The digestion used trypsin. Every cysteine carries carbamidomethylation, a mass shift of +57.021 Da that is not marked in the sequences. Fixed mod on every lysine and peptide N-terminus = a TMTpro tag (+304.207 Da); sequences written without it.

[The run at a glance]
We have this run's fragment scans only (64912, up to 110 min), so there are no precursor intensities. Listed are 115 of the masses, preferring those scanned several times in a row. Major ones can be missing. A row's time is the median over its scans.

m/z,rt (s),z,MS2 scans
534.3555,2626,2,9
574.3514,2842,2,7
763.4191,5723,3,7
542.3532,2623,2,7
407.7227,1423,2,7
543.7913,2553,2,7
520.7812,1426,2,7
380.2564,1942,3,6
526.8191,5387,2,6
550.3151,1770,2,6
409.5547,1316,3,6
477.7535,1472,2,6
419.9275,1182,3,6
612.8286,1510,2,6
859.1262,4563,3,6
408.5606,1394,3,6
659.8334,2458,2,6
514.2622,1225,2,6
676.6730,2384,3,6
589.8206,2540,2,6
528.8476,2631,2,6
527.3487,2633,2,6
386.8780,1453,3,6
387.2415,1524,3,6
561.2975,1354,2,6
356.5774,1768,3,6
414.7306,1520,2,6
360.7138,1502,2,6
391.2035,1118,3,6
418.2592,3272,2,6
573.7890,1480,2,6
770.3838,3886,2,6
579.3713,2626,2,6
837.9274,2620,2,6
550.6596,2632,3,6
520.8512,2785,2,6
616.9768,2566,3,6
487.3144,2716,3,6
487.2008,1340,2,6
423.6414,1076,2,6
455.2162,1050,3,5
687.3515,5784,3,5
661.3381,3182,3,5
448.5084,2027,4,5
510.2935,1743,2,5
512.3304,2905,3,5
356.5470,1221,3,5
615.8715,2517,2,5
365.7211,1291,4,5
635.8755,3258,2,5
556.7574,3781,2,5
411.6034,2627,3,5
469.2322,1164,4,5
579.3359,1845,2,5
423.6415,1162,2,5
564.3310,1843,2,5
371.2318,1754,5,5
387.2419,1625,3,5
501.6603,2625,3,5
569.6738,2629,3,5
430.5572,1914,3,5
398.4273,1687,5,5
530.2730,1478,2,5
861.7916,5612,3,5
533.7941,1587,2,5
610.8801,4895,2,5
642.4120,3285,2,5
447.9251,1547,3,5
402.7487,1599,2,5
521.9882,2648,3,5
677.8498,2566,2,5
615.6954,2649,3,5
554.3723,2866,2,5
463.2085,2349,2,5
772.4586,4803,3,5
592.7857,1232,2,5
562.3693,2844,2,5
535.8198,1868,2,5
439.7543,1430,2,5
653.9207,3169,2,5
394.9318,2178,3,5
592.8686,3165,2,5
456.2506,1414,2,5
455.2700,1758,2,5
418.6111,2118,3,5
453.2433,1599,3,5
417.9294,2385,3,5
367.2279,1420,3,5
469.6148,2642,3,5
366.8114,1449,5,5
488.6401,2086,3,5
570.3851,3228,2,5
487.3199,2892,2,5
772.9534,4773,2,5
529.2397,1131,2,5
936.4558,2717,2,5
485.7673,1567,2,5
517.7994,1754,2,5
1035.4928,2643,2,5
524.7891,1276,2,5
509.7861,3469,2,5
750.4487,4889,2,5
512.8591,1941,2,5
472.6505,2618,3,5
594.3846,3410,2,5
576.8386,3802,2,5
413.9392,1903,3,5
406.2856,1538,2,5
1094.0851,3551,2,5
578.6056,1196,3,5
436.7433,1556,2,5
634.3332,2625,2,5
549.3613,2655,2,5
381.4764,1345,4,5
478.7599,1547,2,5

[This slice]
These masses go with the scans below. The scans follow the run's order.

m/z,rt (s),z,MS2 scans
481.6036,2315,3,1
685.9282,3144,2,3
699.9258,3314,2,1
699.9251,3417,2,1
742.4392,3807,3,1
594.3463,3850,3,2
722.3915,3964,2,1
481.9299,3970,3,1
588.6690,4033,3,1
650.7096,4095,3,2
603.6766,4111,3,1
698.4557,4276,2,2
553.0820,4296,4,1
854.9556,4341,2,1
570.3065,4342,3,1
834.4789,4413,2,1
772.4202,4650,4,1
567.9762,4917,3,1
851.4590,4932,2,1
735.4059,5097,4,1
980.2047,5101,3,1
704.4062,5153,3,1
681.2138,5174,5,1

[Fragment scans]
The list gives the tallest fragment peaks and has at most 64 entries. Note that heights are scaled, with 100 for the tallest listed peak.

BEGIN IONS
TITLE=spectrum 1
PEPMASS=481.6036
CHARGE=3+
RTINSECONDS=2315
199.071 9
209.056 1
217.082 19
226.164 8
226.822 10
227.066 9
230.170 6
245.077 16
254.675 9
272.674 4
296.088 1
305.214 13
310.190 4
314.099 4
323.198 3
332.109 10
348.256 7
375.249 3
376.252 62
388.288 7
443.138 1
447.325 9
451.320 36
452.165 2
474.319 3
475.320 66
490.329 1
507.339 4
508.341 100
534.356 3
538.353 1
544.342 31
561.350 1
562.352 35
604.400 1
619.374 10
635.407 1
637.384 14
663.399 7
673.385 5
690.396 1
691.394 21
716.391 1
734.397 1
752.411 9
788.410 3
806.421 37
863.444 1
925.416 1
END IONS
Peptide: AVSEDEGK (prob. 0.99)
Assigned peaks:
  199.07 int(SE-H2O)
  217.08 int(SE)
  226.16 y(1)++
  227.07 int(ED-H2O)
  245.08 int(ED)
  254.68 y(2)++
  305.21 whole tag
  310.19 y(3)-H2O++
  314.10 int(SED-H2O)
  332.11 int(SED)
  348.26 a(1)
  376.25 b(1)
  447.33 a(2)
  451.32 y(1)
  475.32 b(2)
  490.33 y(2)-H2O
  508.34 y(2)
  534.36 a(3)
  544.34 b(3)-H2O
  562.35 b(3)
  619.37 y(3)-H2O
  637.38 y(3)
  663.40 a(4)
  673.39 b(4)-H2O
  691.39 b(4)
  734.40 y(4)-H2O
  752.41 y(4)
  788.41 b(5)-H2O
  806.42 b(5)
  863.44 y(5)-H2O

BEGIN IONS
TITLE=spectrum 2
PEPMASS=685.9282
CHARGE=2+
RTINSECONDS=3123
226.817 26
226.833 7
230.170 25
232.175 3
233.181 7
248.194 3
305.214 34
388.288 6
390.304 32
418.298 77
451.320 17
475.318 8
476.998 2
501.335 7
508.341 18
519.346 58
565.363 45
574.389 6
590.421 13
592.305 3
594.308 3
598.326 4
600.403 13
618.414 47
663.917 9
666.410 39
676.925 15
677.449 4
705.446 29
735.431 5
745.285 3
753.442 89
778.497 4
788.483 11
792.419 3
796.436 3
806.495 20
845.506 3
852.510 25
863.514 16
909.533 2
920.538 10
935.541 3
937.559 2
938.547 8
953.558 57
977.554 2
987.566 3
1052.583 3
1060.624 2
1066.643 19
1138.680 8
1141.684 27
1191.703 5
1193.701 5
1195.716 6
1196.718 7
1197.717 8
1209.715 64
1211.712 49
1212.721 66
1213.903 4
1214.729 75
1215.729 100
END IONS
Peptide: LTVSTGGK (prob. 0.99)
Assigned peaks:
  305.21 whole tag
  390.30 a(1)
  418.30 b(1)
  451.32 y(1)
  501.34 b(2)-H2O
  508.34 y(2)
  519.35 b(2)
  565.36 y(3)
  590.42 a(3)
  600.40 b(3)-H2O
  618.41 b(3)
  666.41 y(4)
  676.93 precursor-H2O++
  677.45 a(4)
  705.45 b(4)
  735.43 y(5)-H2O
  753.44 y(5)
  778.50 a(5)
  788.48 b(5)-H2O
  806.50 b(5)
  845.51 b(6)-H2O
  852.51 y(6)
  863.51 b(6)
  920.54 b(7)
  935.54 y(7)-H2O
  953.56 y(7)

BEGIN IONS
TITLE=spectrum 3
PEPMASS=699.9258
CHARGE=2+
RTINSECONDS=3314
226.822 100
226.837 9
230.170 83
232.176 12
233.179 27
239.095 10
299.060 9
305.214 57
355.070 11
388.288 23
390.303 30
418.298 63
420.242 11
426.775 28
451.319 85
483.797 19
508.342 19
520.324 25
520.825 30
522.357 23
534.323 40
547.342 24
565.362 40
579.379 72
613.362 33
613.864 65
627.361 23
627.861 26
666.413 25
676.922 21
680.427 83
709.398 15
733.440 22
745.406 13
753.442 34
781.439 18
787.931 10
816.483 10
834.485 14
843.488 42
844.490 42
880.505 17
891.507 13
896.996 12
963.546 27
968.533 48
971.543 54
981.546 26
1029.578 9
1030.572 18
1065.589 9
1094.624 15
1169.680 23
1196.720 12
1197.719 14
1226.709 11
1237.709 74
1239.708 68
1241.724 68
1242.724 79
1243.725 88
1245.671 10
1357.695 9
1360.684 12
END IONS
Relative to scan 2, the neutral mass is about 28.00 Da heavier. Shared peaks include scan 2's b(1), y(1), y(2), y(3), y(4) and y(5). Moved by the same mass: that scan's b(2) to 547.34, b(4) to 733.44, b(5) to 834.49, b(6) to 891.51, y(7) to 981.55.
Peptide: LT(+27.99)VSTGGK (prob. 0.55); alternatively LTVS(+27.99)TGGK (prob. 0.35)
These differ only in where the modification sits.
Assigned peaks under the best match:
  305.21 whole tag
  390.30 a(1)
  418.30 b(1)
  451.32 y(1)
  508.34 y(2)
  547.34 b(2)
  565.36 y(3)
  666.41 y(4)
  733.44 b(4)
  753.44 y(5)
  816.48 b(5)-H2O
  834.49 b(5)
  891.51 b(6)
  963.55 y(7)-H2O
  981.55 y(7)

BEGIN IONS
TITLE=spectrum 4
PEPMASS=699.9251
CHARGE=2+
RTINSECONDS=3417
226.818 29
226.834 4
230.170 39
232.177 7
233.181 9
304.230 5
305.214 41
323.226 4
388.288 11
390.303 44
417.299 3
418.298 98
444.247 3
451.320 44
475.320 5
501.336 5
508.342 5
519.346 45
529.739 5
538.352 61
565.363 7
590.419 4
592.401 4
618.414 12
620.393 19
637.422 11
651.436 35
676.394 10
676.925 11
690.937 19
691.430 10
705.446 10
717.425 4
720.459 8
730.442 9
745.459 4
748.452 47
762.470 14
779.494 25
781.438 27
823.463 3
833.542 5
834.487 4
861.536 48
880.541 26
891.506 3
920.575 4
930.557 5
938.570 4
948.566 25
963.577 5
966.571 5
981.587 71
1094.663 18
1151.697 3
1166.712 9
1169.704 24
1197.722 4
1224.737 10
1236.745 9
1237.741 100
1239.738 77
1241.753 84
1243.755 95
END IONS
Relative to scan 2, this peptide measures about 27.99 Da heavier. Recurring here: that scan's b(1), b(2), b(3), b(4), y(1), y(2) and y(3). Moved by the same mass: scan 2's b(5) to 834.49, b(6) to 891.51, y(5) to 781.44.
Peptide: LTVST(+27.99)GGK (prob. 0.90)
Assigned peaks:
  305.21 whole tag
  390.30 a(1)
  418.30 b(1)
  451.32 y(1)
  501.34 b(2)-H2O
  508.34 y(2)
  519.35 b(2)
  565.36 y(3)
  590.42 a(3)
  618.41 b(3)
  676.39 y(4)-H2O
  705.45 b(4)
  781.44 y(5)
  834.49 b(5)
  891.51 b(6)

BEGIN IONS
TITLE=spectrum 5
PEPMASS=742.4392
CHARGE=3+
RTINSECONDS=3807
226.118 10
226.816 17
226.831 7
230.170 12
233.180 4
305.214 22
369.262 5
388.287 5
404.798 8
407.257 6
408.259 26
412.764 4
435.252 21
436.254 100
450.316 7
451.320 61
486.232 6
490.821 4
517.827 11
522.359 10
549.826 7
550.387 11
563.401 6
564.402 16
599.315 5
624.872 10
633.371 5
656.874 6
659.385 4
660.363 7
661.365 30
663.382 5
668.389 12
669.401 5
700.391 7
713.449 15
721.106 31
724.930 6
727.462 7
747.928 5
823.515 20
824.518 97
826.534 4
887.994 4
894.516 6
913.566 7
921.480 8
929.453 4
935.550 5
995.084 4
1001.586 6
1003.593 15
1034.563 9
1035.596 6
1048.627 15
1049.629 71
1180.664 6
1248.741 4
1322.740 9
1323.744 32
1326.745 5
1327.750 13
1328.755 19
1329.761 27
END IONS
Peptide: KVM(+15.99)DVDSLYVK (prob. 0.90)
Assigned peaks:
  305.21 whole tag
  369.26 b(1)++
  451.32 y(1)
  549.83 b(4)++
  550.39 y(2)
  656.87 b(6)++
  700.39 b(7)++
  713.45 y(3)
  721.11 precursor-CH4SO+++
  747.93 b(8)-H2O++
  826.53 y(4)
  887.99 b(10)++
  913.57 y(5)
  1248.74 b(6)-CH4SO

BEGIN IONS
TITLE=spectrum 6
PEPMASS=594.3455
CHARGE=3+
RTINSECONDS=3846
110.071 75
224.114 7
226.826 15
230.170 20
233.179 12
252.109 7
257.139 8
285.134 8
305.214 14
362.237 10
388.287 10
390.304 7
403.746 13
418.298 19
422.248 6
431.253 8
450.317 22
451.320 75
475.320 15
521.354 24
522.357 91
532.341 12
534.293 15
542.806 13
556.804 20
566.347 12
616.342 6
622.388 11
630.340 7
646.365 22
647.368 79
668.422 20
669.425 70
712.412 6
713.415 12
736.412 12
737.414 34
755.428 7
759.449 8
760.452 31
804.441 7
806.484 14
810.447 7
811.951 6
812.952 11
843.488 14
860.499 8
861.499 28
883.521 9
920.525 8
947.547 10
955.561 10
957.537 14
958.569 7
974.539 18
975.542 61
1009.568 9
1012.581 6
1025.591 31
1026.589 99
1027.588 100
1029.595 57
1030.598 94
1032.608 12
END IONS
Peptide: INDLTNHFAK (prob. 0.99)
Assigned peaks:
  110.07 imm. H
  224.11 int(NH-CO)
  252.11 int(NH)
  257.14 int(HF-CO)
  285.13 int(HF)
  305.21 whole tag
  390.30 a(1)
  403.75 y(4)++
  418.30 b(1)
  451.32 y(1)
  522.36 y(2)
  532.34 b(2)
  556.80 b(7)++
  616.34 y(8)-H2O++
  630.34 b(8)++
  647.37 b(3)
  669.43 y(3)
  760.45 b(4)
  806.48 y(4)
  843.49 b(5)-H2O
  861.50 b(5)
  920.53 y(5)
  947.55 a(6)
  957.54 b(6)-H2O
  975.54 b(6)

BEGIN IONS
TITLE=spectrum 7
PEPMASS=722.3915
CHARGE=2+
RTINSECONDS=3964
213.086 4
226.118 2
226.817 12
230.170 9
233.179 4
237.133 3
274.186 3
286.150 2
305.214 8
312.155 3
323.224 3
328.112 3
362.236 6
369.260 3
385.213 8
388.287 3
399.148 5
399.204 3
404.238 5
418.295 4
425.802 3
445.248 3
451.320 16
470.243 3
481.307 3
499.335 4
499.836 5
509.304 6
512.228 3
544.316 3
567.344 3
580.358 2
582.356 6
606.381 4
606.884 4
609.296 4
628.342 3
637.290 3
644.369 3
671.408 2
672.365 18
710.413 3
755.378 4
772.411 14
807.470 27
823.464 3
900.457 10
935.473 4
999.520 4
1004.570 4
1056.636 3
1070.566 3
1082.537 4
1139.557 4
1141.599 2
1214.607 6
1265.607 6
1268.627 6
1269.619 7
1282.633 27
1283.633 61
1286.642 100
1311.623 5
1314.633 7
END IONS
Peptide: GFYPMVAAQR (prob. 0.99)
Assigned peaks:
  286.15 y(2)-NH3
  305.21 whole tag
  362.24 b(1)
  445.25 y(4)
  481.31 a(2)
  509.30 b(2)
  544.32 y(5)
  644.37 a(3)
  672.37 b(3)
  755.38 y(7)-NH3
  772.41 y(7)
  900.46 b(5)
  935.47 y(8)
  999.52 b(6)
  1070.57 b(7)
  1082.54 y(9)
  1141.60 b(8)

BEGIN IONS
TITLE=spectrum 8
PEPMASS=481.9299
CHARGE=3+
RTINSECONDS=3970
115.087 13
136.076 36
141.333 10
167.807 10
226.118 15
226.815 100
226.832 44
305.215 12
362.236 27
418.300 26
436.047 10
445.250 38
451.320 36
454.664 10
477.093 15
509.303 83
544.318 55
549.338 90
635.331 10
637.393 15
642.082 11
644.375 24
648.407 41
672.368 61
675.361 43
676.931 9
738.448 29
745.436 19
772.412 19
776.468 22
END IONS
The same neutral mass as scan 7, in a different charge state and at about the same time. Recurring here: that scan's b(1), b(2), b(3), y(4), y(5) and y(7).
Peptide: GFYPMVAAQR (prob. 0.99)
Assigned peaks:
  136.08 imm. Y
  305.22 whole tag
  362.24 b(1)
  445.25 y(4)
  509.30 b(2)
  544.32 y(5)
  644.38 a(3)
  672.37 b(3)
  675.36 y(6)
  772.41 y(7)

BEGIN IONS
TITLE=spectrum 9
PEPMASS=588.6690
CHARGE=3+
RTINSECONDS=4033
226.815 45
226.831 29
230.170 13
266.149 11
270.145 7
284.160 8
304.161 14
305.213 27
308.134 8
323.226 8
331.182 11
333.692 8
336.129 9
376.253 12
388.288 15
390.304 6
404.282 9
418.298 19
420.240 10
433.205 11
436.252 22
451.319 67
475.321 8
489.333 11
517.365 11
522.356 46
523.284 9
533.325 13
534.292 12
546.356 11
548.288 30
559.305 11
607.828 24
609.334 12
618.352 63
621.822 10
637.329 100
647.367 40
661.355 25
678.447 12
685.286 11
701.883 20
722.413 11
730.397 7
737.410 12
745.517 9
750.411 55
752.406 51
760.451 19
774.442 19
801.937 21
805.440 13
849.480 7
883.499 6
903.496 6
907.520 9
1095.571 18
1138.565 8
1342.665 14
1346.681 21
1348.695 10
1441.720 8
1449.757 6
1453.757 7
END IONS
Compared with scan 6, the neutral mass is about 17.03 Da lighter. The peaks in common include that scan's b(1), b(3), b(4), y(1) and y(2). Shifted by that mass, divided by the ion's charge: scan 6's b(7)++ to 548.29, b(8)++ to 621.82, y(5) to 903.50.
Peptide: INDLTN(-17.03)HFAK (prob. 0.70); alternatively another sequence or form (prob. 0.30)
Assigned peaks:
  305.21 whole tag
  336.13 int(TN(-17.03)H)
  390.30 a(1)
  418.30 b(1)
  451.32 y(1)
  522.36 y(2)
  548.29 b(7)++
  607.83 y(8)-H2O++
  621.82 b(8)++
  647.37 b(3)
  760.45 b(4)
  903.50 y(5)
  1095.57 b(7)

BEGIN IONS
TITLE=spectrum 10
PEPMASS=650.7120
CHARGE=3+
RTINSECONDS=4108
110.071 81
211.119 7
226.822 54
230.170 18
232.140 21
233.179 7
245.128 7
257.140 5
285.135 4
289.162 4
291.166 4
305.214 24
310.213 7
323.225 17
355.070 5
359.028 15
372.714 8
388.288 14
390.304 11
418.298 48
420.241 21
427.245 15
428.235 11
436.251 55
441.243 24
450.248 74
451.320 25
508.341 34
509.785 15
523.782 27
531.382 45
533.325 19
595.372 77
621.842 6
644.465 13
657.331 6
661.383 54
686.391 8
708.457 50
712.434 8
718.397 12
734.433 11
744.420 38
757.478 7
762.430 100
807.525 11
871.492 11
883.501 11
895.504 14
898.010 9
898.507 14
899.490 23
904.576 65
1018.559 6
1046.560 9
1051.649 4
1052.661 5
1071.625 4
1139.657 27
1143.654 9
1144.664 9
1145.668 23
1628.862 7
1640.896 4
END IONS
Peptide: DLQTHFPVISGK (prob. 0.99)
Assigned peaks:
  110.07 imm. H
  245.13 int(FP)
  257.14 int(HF-CO)
  285.14 int(HF)
  305.21 whole tag
  310.21 int(PVI)
  420.24 b(1)
  441.24 b(5)-H2O++
  450.25 b(5)++
  451.32 y(1)
  508.34 y(2)
  523.78 b(6)++
  533.33 b(2)
  595.37 y(3)
  621.84 b(8)++
  661.38 b(3)
  708.46 y(4)
  734.43 a(4)
  744.42 b(4)-H2O
  762.43 b(4)
  807.53 y(5)
  871.49 a(5)
  899.49 b(5)
  904.58 y(6)
  1018.56 a(6)
  1046.56 b(6)
  1051.65 y(7)
  1052.66 y(7) isotope

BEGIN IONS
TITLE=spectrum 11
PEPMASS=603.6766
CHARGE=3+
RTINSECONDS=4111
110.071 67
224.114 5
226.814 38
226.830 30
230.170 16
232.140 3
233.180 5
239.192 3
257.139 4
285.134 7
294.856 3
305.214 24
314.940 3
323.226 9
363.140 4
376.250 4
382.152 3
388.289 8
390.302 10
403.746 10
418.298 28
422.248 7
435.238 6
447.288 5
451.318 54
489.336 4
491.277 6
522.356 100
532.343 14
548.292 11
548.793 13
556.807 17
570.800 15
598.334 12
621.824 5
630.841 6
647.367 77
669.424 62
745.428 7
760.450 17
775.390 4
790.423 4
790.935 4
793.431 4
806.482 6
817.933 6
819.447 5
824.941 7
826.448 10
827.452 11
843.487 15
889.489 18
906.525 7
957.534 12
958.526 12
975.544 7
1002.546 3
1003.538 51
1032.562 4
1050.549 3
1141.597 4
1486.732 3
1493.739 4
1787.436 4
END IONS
Compared with scan 6, the neutral mass is about 27.99 Da heavier. Recurring here: that scan's b(2), b(3), b(4), y(1), y(2), y(3), y(4) and y(4)++. Shifted by that mass, divided by the ion's charge: that scan's b(5) to 889.49, b(6) to 1003.54, b(7)++ to 570.80.
Peptide: INDLT(+27.99)NHFAK (prob. 0.90)
Assigned peaks:
  110.07 imm. H
  257.14 int(HF-CO)
  285.13 int(HF)
  305.21 whole tag
  390.30 a(1)
  403.75 y(4)++
  418.30 b(1)
  451.32 y(1)
  522.36 y(2)
  532.34 b(2)
  570.80 b(7)++
  647.37 b(3)
  669.42 y(3)
  760.45 b(4)
  806.48 y(4)
  889.49 b(5)
  975.54 a(6)
  1003.54 b(6)

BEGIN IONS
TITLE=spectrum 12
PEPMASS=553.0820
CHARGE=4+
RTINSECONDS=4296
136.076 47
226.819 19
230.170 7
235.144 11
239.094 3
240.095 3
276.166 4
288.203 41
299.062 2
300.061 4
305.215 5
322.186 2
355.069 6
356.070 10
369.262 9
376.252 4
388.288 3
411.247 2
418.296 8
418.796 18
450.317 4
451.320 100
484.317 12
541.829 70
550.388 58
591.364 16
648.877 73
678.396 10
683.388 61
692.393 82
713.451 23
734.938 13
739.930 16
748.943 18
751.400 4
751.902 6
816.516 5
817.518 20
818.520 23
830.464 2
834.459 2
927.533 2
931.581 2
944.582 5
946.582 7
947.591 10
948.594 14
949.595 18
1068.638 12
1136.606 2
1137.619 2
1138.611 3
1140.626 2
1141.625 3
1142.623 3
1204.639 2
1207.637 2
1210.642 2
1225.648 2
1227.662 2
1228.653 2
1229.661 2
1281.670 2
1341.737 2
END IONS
Against scan 5, the neutral mass is about 16.00 Da lighter. The peaks in common include that scan's b(1)++, y(1), y(2) and y(3). Shifted by that mass, divided by the ion's charge: scan 5's b(4)++ to 541.83, b(6)++ to 648.88, b(7)++ to 692.39.
Peptide: KVMDVDSLYVK (prob. 0.99)
Assigned peaks:
  136.08 imm. Y
  305.22 whole tag
  369.26 b(1)++
  418.80 b(2)++
  451.32 y(1)
  484.32 b(3)++
  541.83 b(4)++
  550.39 y(2)
  591.36 b(5)++
  648.88 b(6)++
  683.39 b(7)-H2O++
  692.39 b(7)++
  713.45 y(3)
  739.93 b(8)-H2O++
  830.46 b(9)++

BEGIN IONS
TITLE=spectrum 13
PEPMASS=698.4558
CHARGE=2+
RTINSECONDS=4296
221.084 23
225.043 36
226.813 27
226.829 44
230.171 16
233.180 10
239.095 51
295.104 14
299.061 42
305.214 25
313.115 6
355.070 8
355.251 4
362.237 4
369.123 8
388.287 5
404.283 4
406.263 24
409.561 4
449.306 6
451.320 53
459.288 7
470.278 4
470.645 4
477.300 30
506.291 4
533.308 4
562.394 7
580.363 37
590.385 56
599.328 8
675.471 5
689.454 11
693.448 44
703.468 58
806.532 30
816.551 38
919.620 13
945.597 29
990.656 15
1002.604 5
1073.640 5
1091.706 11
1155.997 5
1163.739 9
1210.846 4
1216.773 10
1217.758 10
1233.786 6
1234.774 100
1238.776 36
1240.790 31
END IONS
Peptide: TALLLEK (prob. 0.99)
Assigned peaks:
  305.21 whole tag
  406.26 b(1)
  449.31 a(2)
  451.32 y(1)
  459.29 b(2)-H2O
  477.30 b(2)
  562.39 a(3)
  580.36 y(2)
  590.39 b(3)
  675.47 a(4)
  689.45 precursor-H2O++
  693.45 y(3)
  703.47 b(4)
  806.53 y(4)
  816.55 b(5)
  919.62 y(5)
  945.60 b(6)
  990.66 y(6)

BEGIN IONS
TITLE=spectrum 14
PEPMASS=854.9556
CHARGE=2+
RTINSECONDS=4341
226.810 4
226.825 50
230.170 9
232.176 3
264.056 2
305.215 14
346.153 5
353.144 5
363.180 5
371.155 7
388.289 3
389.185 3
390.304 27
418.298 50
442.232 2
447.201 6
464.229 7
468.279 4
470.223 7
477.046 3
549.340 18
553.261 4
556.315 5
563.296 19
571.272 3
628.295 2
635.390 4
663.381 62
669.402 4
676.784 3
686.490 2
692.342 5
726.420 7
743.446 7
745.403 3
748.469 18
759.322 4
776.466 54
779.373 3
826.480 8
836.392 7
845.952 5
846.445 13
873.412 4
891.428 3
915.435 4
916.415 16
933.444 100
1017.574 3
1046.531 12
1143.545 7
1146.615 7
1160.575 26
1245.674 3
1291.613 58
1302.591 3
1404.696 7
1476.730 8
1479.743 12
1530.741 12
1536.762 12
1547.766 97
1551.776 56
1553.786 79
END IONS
Peptide: IMNIPGSEVTGMR (prob. 0.99)
Assigned peaks:
  305.22 whole tag
  346.15 y(3)-NH3
  363.18 y(3)
  371.16 int(PGSE)
  389.19 int(VTGM)
  390.30 a(1)
  418.30 b(1)
  447.20 y(4)-NH3
  464.23 y(4)
  470.22 int(PGSEV)
  549.34 b(2)
  563.30 y(5)
  571.27 int(PGSEVT)
  635.39 a(3)
  663.38 b(3)
  692.34 y(6)
  748.47 a(4)
  776.47 b(4)
  779.37 y(7)
  836.39 y(8)
  845.95 precursor-H2O++
  846.45 precursor-NH3++
  915.44 y(9)-H2O
  916.42 y(9)-NH3
  933.44 y(9)
  1017.57 b(7)
  1046.53 y(10)
  1143.55 y(11)-NH3
  1146.62 b(8)
  1160.58 y(11)
  1245.67 b(9)
  1291.61 y(12)

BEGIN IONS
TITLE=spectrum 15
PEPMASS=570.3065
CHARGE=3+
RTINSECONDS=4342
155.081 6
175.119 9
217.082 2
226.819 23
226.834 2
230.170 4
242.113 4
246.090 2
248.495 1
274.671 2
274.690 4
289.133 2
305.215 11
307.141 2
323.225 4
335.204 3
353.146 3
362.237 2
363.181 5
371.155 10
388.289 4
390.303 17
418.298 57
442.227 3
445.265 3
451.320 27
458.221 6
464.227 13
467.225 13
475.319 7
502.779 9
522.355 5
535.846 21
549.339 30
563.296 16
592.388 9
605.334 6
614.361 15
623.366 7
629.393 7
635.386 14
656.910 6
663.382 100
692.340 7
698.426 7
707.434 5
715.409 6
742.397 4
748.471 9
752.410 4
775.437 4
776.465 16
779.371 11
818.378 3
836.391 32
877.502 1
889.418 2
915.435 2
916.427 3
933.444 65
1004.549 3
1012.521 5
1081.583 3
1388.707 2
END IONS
Same neutral mass as scan 14, at another charge and at about the same time. The peaks in common include that scan's b(4), y(3), y(4), y(5), y(6), y(7), y(8) and y(9).
Peptide: IMNIPGSEVTGMR (prob. 0.99)
Assigned peaks:
  155.08 int(PG)
  175.12 y(1)
  217.08 int(SE)
  242.11 int(PGS)
  246.09 int(MN)
  289.13 y(2)-NH3
  305.22 whole tag
  363.18 y(3)
  371.16 int(PGSE)
  390.30 a(1)
  418.30 b(1)
  458.22 y(9)-H2O++
  464.23 y(4)
  467.23 y(9)++
  549.34 b(2)
  563.30 y(5)
  635.39 a(3)
  663.38 b(3)
  692.34 y(6)
  748.47 a(4)
  776.47 b(4)
  779.37 y(7)
  818.38 y(8)-H2O
  836.39 y(8)
  915.44 y(9)-H2O
  933.44 y(9)

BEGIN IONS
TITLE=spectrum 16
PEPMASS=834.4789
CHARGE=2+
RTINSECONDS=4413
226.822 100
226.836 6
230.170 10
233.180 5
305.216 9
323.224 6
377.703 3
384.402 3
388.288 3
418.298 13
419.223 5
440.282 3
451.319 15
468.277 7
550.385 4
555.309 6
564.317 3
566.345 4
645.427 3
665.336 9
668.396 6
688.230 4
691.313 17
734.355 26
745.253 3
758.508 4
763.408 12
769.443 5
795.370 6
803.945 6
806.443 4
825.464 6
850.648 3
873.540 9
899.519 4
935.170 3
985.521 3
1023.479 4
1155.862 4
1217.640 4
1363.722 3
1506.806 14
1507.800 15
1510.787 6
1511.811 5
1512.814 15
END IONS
Peptide: YSITFSVDK (prob. 0.90)
Assigned peaks:
  305.22 whole tag
  440.28 a(1)
  451.32 y(1)
  468.28 b(1)
  555.31 b(2)
  566.35 y(2)
  668.40 b(3)
  769.44 b(4)
  825.46 precursor-H2O++
  899.52 y(5)
  985.52 b(6)-H2O
  1217.64 b(8)

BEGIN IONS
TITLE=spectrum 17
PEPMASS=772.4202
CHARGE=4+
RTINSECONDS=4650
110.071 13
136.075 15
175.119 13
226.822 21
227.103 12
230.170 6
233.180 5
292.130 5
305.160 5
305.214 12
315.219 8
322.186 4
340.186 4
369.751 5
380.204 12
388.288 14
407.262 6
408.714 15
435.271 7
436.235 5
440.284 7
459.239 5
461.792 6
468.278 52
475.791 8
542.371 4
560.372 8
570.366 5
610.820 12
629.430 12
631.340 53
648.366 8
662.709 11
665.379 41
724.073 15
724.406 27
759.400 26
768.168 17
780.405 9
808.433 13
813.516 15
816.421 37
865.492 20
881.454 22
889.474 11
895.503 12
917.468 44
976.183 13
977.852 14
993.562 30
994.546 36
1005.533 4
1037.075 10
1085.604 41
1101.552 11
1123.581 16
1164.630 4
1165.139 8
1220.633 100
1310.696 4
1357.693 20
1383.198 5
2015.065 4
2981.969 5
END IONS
Peptide: YYQGTPSPVKHPELTDMVIFR (prob. 0.99)
Assigned peaks:
  110.07 imm. H
  136.08 imm. Y
  175.12 y(1)
  227.10 int(PE)
  292.13 int(YQ)
  305.16 y(2)-NH3
  305.21 whole tag
  322.19 y(2)
  340.19 int(PEL)
  435.27 y(3)
  440.28 a(1)
  468.28 b(1)
  542.37 int(KH-CO)
  570.37 int(KH)
  610.82 y(10)++
  629.43 int(PVK)
  631.34 b(2)
  662.71 y(14)+++
  665.38 y(5)
  724.07 y(16)+++
  724.41 y(16)+++ isotope
  759.40 b(3)
  768.17 precursor-NH3++++
  780.41 y(6)
  813.52 int(PSPVK)
  816.42 b(4)
  865.49 b(10)++
  881.45 y(7)
  889.47 a(5)
  895.50 y(12)++
  917.47 b(5)
  993.56 y(14)++
  994.55 y(8)
  1037.08 y(15)++
  1085.60 y(16)++
  1101.55 b(7)
  1123.58 y(9)
  1164.63 y(18)++
  1165.14 y(18)++ isotope
  1220.63 y(10)
  1357.69 y(11)

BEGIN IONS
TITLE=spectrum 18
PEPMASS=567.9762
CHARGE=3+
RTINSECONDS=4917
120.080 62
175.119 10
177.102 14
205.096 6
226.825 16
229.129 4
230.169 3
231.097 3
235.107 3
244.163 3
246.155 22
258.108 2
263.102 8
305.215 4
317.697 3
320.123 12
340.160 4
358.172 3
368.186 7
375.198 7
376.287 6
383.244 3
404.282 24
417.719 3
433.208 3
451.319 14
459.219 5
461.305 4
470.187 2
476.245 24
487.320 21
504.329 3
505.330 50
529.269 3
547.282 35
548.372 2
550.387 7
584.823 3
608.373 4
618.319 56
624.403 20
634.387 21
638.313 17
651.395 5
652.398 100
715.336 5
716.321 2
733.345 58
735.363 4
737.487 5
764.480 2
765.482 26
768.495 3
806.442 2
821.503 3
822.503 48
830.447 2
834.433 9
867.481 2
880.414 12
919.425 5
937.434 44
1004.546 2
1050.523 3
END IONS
Peptide: VTFLGFDAATEAR (prob. 0.99)
Assigned peaks:
  120.08 imm. F
  175.12 y(1)
  177.10 int(GF-CO)
  205.10 int(GF)
  229.13 y(2)-NH3
  231.10 int(TE)
  235.11 int(FD-CO)
  246.16 y(2)
  258.11 int(DAA)
  263.10 int(FD)
  305.22 whole tag
  320.12 int(GFD)
  358.17 y(3)-NH3
  375.20 y(3)
  376.29 a(1)
  404.28 b(1)
  433.21 int(LGFD)
  459.22 y(4)-NH3
  476.25 y(4)
  487.32 b(2)-H2O
  505.33 b(2)
  529.27 y(5)-H2O
  547.28 y(5)
  618.32 y(6)
  624.40 a(3)
  634.39 b(3)-H2O
  652.40 b(3)
  715.34 y(7)-H2O
  716.32 y(7)-NH3
  733.35 y(7)
  737.49 a(4)
  765.48 b(4)
  822.50 b(5)
  880.41 y(8)
  919.43 y(9)-H2O
  937.43 y(9)
  1050.52 y(10)

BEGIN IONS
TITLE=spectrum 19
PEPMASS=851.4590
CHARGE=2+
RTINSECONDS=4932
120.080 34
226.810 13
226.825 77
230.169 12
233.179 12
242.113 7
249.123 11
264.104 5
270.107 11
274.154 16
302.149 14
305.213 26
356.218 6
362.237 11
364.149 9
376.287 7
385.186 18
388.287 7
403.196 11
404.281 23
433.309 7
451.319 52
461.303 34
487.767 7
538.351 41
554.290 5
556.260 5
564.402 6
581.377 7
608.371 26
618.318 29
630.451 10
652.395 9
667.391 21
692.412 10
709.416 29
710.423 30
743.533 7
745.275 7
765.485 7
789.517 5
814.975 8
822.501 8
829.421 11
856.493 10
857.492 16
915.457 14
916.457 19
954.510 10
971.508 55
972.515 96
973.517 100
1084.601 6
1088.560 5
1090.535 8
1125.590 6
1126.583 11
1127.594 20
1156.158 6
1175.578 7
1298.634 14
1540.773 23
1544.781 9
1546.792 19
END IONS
The same neutral mass as scan 18, in a different charge state and at about the same time. Shared peaks include that scan's b(1), b(3), b(4), b(5) and y(6).
Peptide: VTFLGFDAATEAR (prob. 0.90)
Assigned peaks:
  120.08 imm. F
  305.21 whole tag
  376.29 a(1)
  404.28 b(1)
  618.32 y(6)
  652.40 b(3)
  765.49 b(4)
  822.50 b(5)
  1084.60 b(7)
  1298.63 y(12)

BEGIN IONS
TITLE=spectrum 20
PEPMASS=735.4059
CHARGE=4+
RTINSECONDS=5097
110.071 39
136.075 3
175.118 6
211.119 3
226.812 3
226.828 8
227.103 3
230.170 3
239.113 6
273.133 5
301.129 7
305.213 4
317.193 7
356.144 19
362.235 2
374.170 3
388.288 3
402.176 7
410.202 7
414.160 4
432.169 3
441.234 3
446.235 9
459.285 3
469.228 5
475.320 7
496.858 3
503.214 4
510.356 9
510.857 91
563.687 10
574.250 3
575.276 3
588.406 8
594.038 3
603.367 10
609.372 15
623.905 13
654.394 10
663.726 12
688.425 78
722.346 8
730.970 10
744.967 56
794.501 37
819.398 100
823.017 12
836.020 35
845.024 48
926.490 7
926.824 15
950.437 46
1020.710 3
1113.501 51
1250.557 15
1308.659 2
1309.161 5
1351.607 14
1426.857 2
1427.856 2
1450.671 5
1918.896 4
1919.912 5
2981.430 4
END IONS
Peptide: GLLKPEEIVTHYMPFEEAAR (prob. 0.99)
Assigned peaks:
  110.07 imm. H
  136.08 imm. Y
  175.12 y(1)
  211.12 int(TH-CO)
  227.10 int(PE)
  239.11 int(TH)
  273.13 int(HY-CO)
  301.13 int(HY)
  305.21 whole tag
  317.19 y(3)
  356.14 int(PEE)
  362.24 b(1)
  374.17 int(PFE)
  402.18 int(THY)
  410.20 y(7)++
  432.17 int(HYM)
  446.24 y(4)
  469.23 int(PEEI)
  475.32 b(2)
  503.21 int(PFEE)
  510.86 b(4)++
  574.25 int(PFEEA)
  575.28 y(5)
  588.41 b(3)
  609.37 b(11)+++
  623.91 b(6)++
  663.73 b(12)+++
  688.43 b(7)++
  722.35 y(6)
  744.97 b(8)++
  794.50 b(9)++
  819.40 y(7)
  836.02 b(10)-H2O++
  845.02 b(10)++
  950.44 y(8)
  1020.71 b(4)
  1113.50 y(9)
  1250.56 y(10)
  1351.61 y(11)
  1450.67 y(12)
  1918.90 y(16)
  1919.91 y(16) isotope

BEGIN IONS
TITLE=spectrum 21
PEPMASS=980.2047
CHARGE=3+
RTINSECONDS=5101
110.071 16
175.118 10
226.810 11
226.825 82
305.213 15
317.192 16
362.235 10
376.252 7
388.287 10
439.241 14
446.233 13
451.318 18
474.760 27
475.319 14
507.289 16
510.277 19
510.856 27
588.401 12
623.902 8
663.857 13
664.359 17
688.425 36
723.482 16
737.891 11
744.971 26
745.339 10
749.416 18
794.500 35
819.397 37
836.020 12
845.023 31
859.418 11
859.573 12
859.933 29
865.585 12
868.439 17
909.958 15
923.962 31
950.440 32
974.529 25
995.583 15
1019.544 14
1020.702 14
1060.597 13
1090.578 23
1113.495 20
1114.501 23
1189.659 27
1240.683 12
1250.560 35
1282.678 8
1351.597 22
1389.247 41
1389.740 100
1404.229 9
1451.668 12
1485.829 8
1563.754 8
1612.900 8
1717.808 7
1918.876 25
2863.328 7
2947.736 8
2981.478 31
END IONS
The same neutral mass as scan 20, in a different charge state and at about the same time. Shared peaks include that scan's y(3), y(4), y(7), y(8), y(9), y(10), y(11) and y(16).
Peptide: GLLKPEEIVTHYMPFEEAAR (prob. 0.99)
Assigned peaks:
  110.07 imm. H
  175.12 y(1)
  305.21 whole tag
  317.19 y(3)
  362.24 b(1)
  446.23 y(4)
  475.32 b(2)
  510.86 b(4)++
  588.40 b(3)
  623.90 b(6)++
  688.43 b(7)++
  744.97 b(8)++
  794.50 b(9)++
  819.40 y(7)
  836.02 b(10)-H2O++
  845.02 b(10)++
  950.44 y(8)
  974.53 precursor-NH3+++
  1020.70 b(4)
  1060.60 b(13)++
  1113.50 y(9)
  1114.50 y(9) isotope
  1250.56 y(10)
  1351.60 y(11)
  1563.75 y(13)
  1918.88 y(16)

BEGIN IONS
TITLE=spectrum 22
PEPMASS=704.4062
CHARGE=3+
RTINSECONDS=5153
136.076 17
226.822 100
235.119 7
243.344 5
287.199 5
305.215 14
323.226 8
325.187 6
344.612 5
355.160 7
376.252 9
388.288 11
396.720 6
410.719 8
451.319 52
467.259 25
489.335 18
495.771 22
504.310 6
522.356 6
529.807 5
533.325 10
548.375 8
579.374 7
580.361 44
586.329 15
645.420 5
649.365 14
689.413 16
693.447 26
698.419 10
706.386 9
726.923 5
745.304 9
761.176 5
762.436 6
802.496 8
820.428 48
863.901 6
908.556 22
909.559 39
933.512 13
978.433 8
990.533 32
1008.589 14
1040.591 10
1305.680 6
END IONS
Peptide: ALCGNLGISDLLEK (prob. 0.99)
Assigned peaks:
  305.22 whole tag
  376.25 b(1)
  451.32 y(1)
  489.34 b(2)
  580.36 y(2)
  649.37 b(3)
  693.45 y(3)
  706.39 b(4)
  820.43 b(5)
  933.51 b(6)
  990.53 b(7)
  1008.59 y(6)
  1305.68 b(10)

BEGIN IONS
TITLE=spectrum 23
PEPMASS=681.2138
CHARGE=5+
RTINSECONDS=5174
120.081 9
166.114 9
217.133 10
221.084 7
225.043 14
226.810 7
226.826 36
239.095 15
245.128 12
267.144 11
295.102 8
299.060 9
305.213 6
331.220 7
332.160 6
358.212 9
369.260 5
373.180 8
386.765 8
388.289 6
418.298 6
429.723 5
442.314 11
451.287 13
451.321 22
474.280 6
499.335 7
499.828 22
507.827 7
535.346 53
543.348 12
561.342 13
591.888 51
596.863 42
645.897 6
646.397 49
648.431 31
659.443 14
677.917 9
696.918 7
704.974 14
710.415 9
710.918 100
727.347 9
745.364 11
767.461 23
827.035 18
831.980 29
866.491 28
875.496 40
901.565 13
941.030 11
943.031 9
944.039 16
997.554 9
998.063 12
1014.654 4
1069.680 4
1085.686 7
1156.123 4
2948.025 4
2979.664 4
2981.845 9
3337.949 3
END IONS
Peptide: KPETGAVELESPFILLADKK (prob. 0.99)
Assigned peaks:
  120.08 imm. F
  217.13 int(PF-CO)
  245.13 int(PF)
  305.21 whole tag
  332.16 int(SPF)
  358.21 int(PFI)
  369.26 b(1)++
  442.31 y(2)++
  451.32 y(1)
  499.83 y(3)++
  535.35 y(4)++
  561.34 b(5)++
  591.89 y(5)++
  596.86 b(6)++
  646.40 b(7)++
  648.43 y(6)++
  704.97 y(7)++
  710.92 b(8)++
  767.46 b(9)++
  827.04 y(9)++
  831.98 b(10)++
  866.49 b(11)-H2O++
  875.50 b(11)++
  997.55 b(13)++
  998.06 b(13)++ isotope
  1069.68 y(4)

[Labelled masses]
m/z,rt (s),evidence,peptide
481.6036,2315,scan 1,AVSEDEGK
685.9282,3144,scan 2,LTVSTGGK
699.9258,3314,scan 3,LT(+27.99)VSTGGK (site uncertain)
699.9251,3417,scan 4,LTVST(+27.99)GGK
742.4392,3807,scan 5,KVM(+15.99)DVDSLYVK
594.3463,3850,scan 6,INDLTNHFAK
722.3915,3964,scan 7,GFYPMVAAQR
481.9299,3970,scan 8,GFYPMVAAQR
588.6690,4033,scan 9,INDLTN(-17.03)HFAK (uncertain)
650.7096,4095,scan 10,DLQTHFPVISGK
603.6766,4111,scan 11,INDLT(+27.99)NHFAK
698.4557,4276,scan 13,TALLLEK
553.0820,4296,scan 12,KVMDVDSLYVK
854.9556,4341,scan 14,IMNIPGSEVTGMR
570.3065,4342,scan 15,IMNIPGSEVTGMR
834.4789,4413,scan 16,YSITFSVDK
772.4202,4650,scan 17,YYQGTPSPVKHPELTDMVIFR
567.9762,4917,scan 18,VTFLGFDAATEAR
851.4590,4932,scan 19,VTFLGFDAATEAR
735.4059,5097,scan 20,GLLKPEEIVTHYMPFEEAAR
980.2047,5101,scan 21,GLLKPEEIVTHYMPFEEAAR
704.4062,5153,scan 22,ALCGNLGISDLLEK
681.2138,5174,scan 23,KPETGAVELESPFILLADKK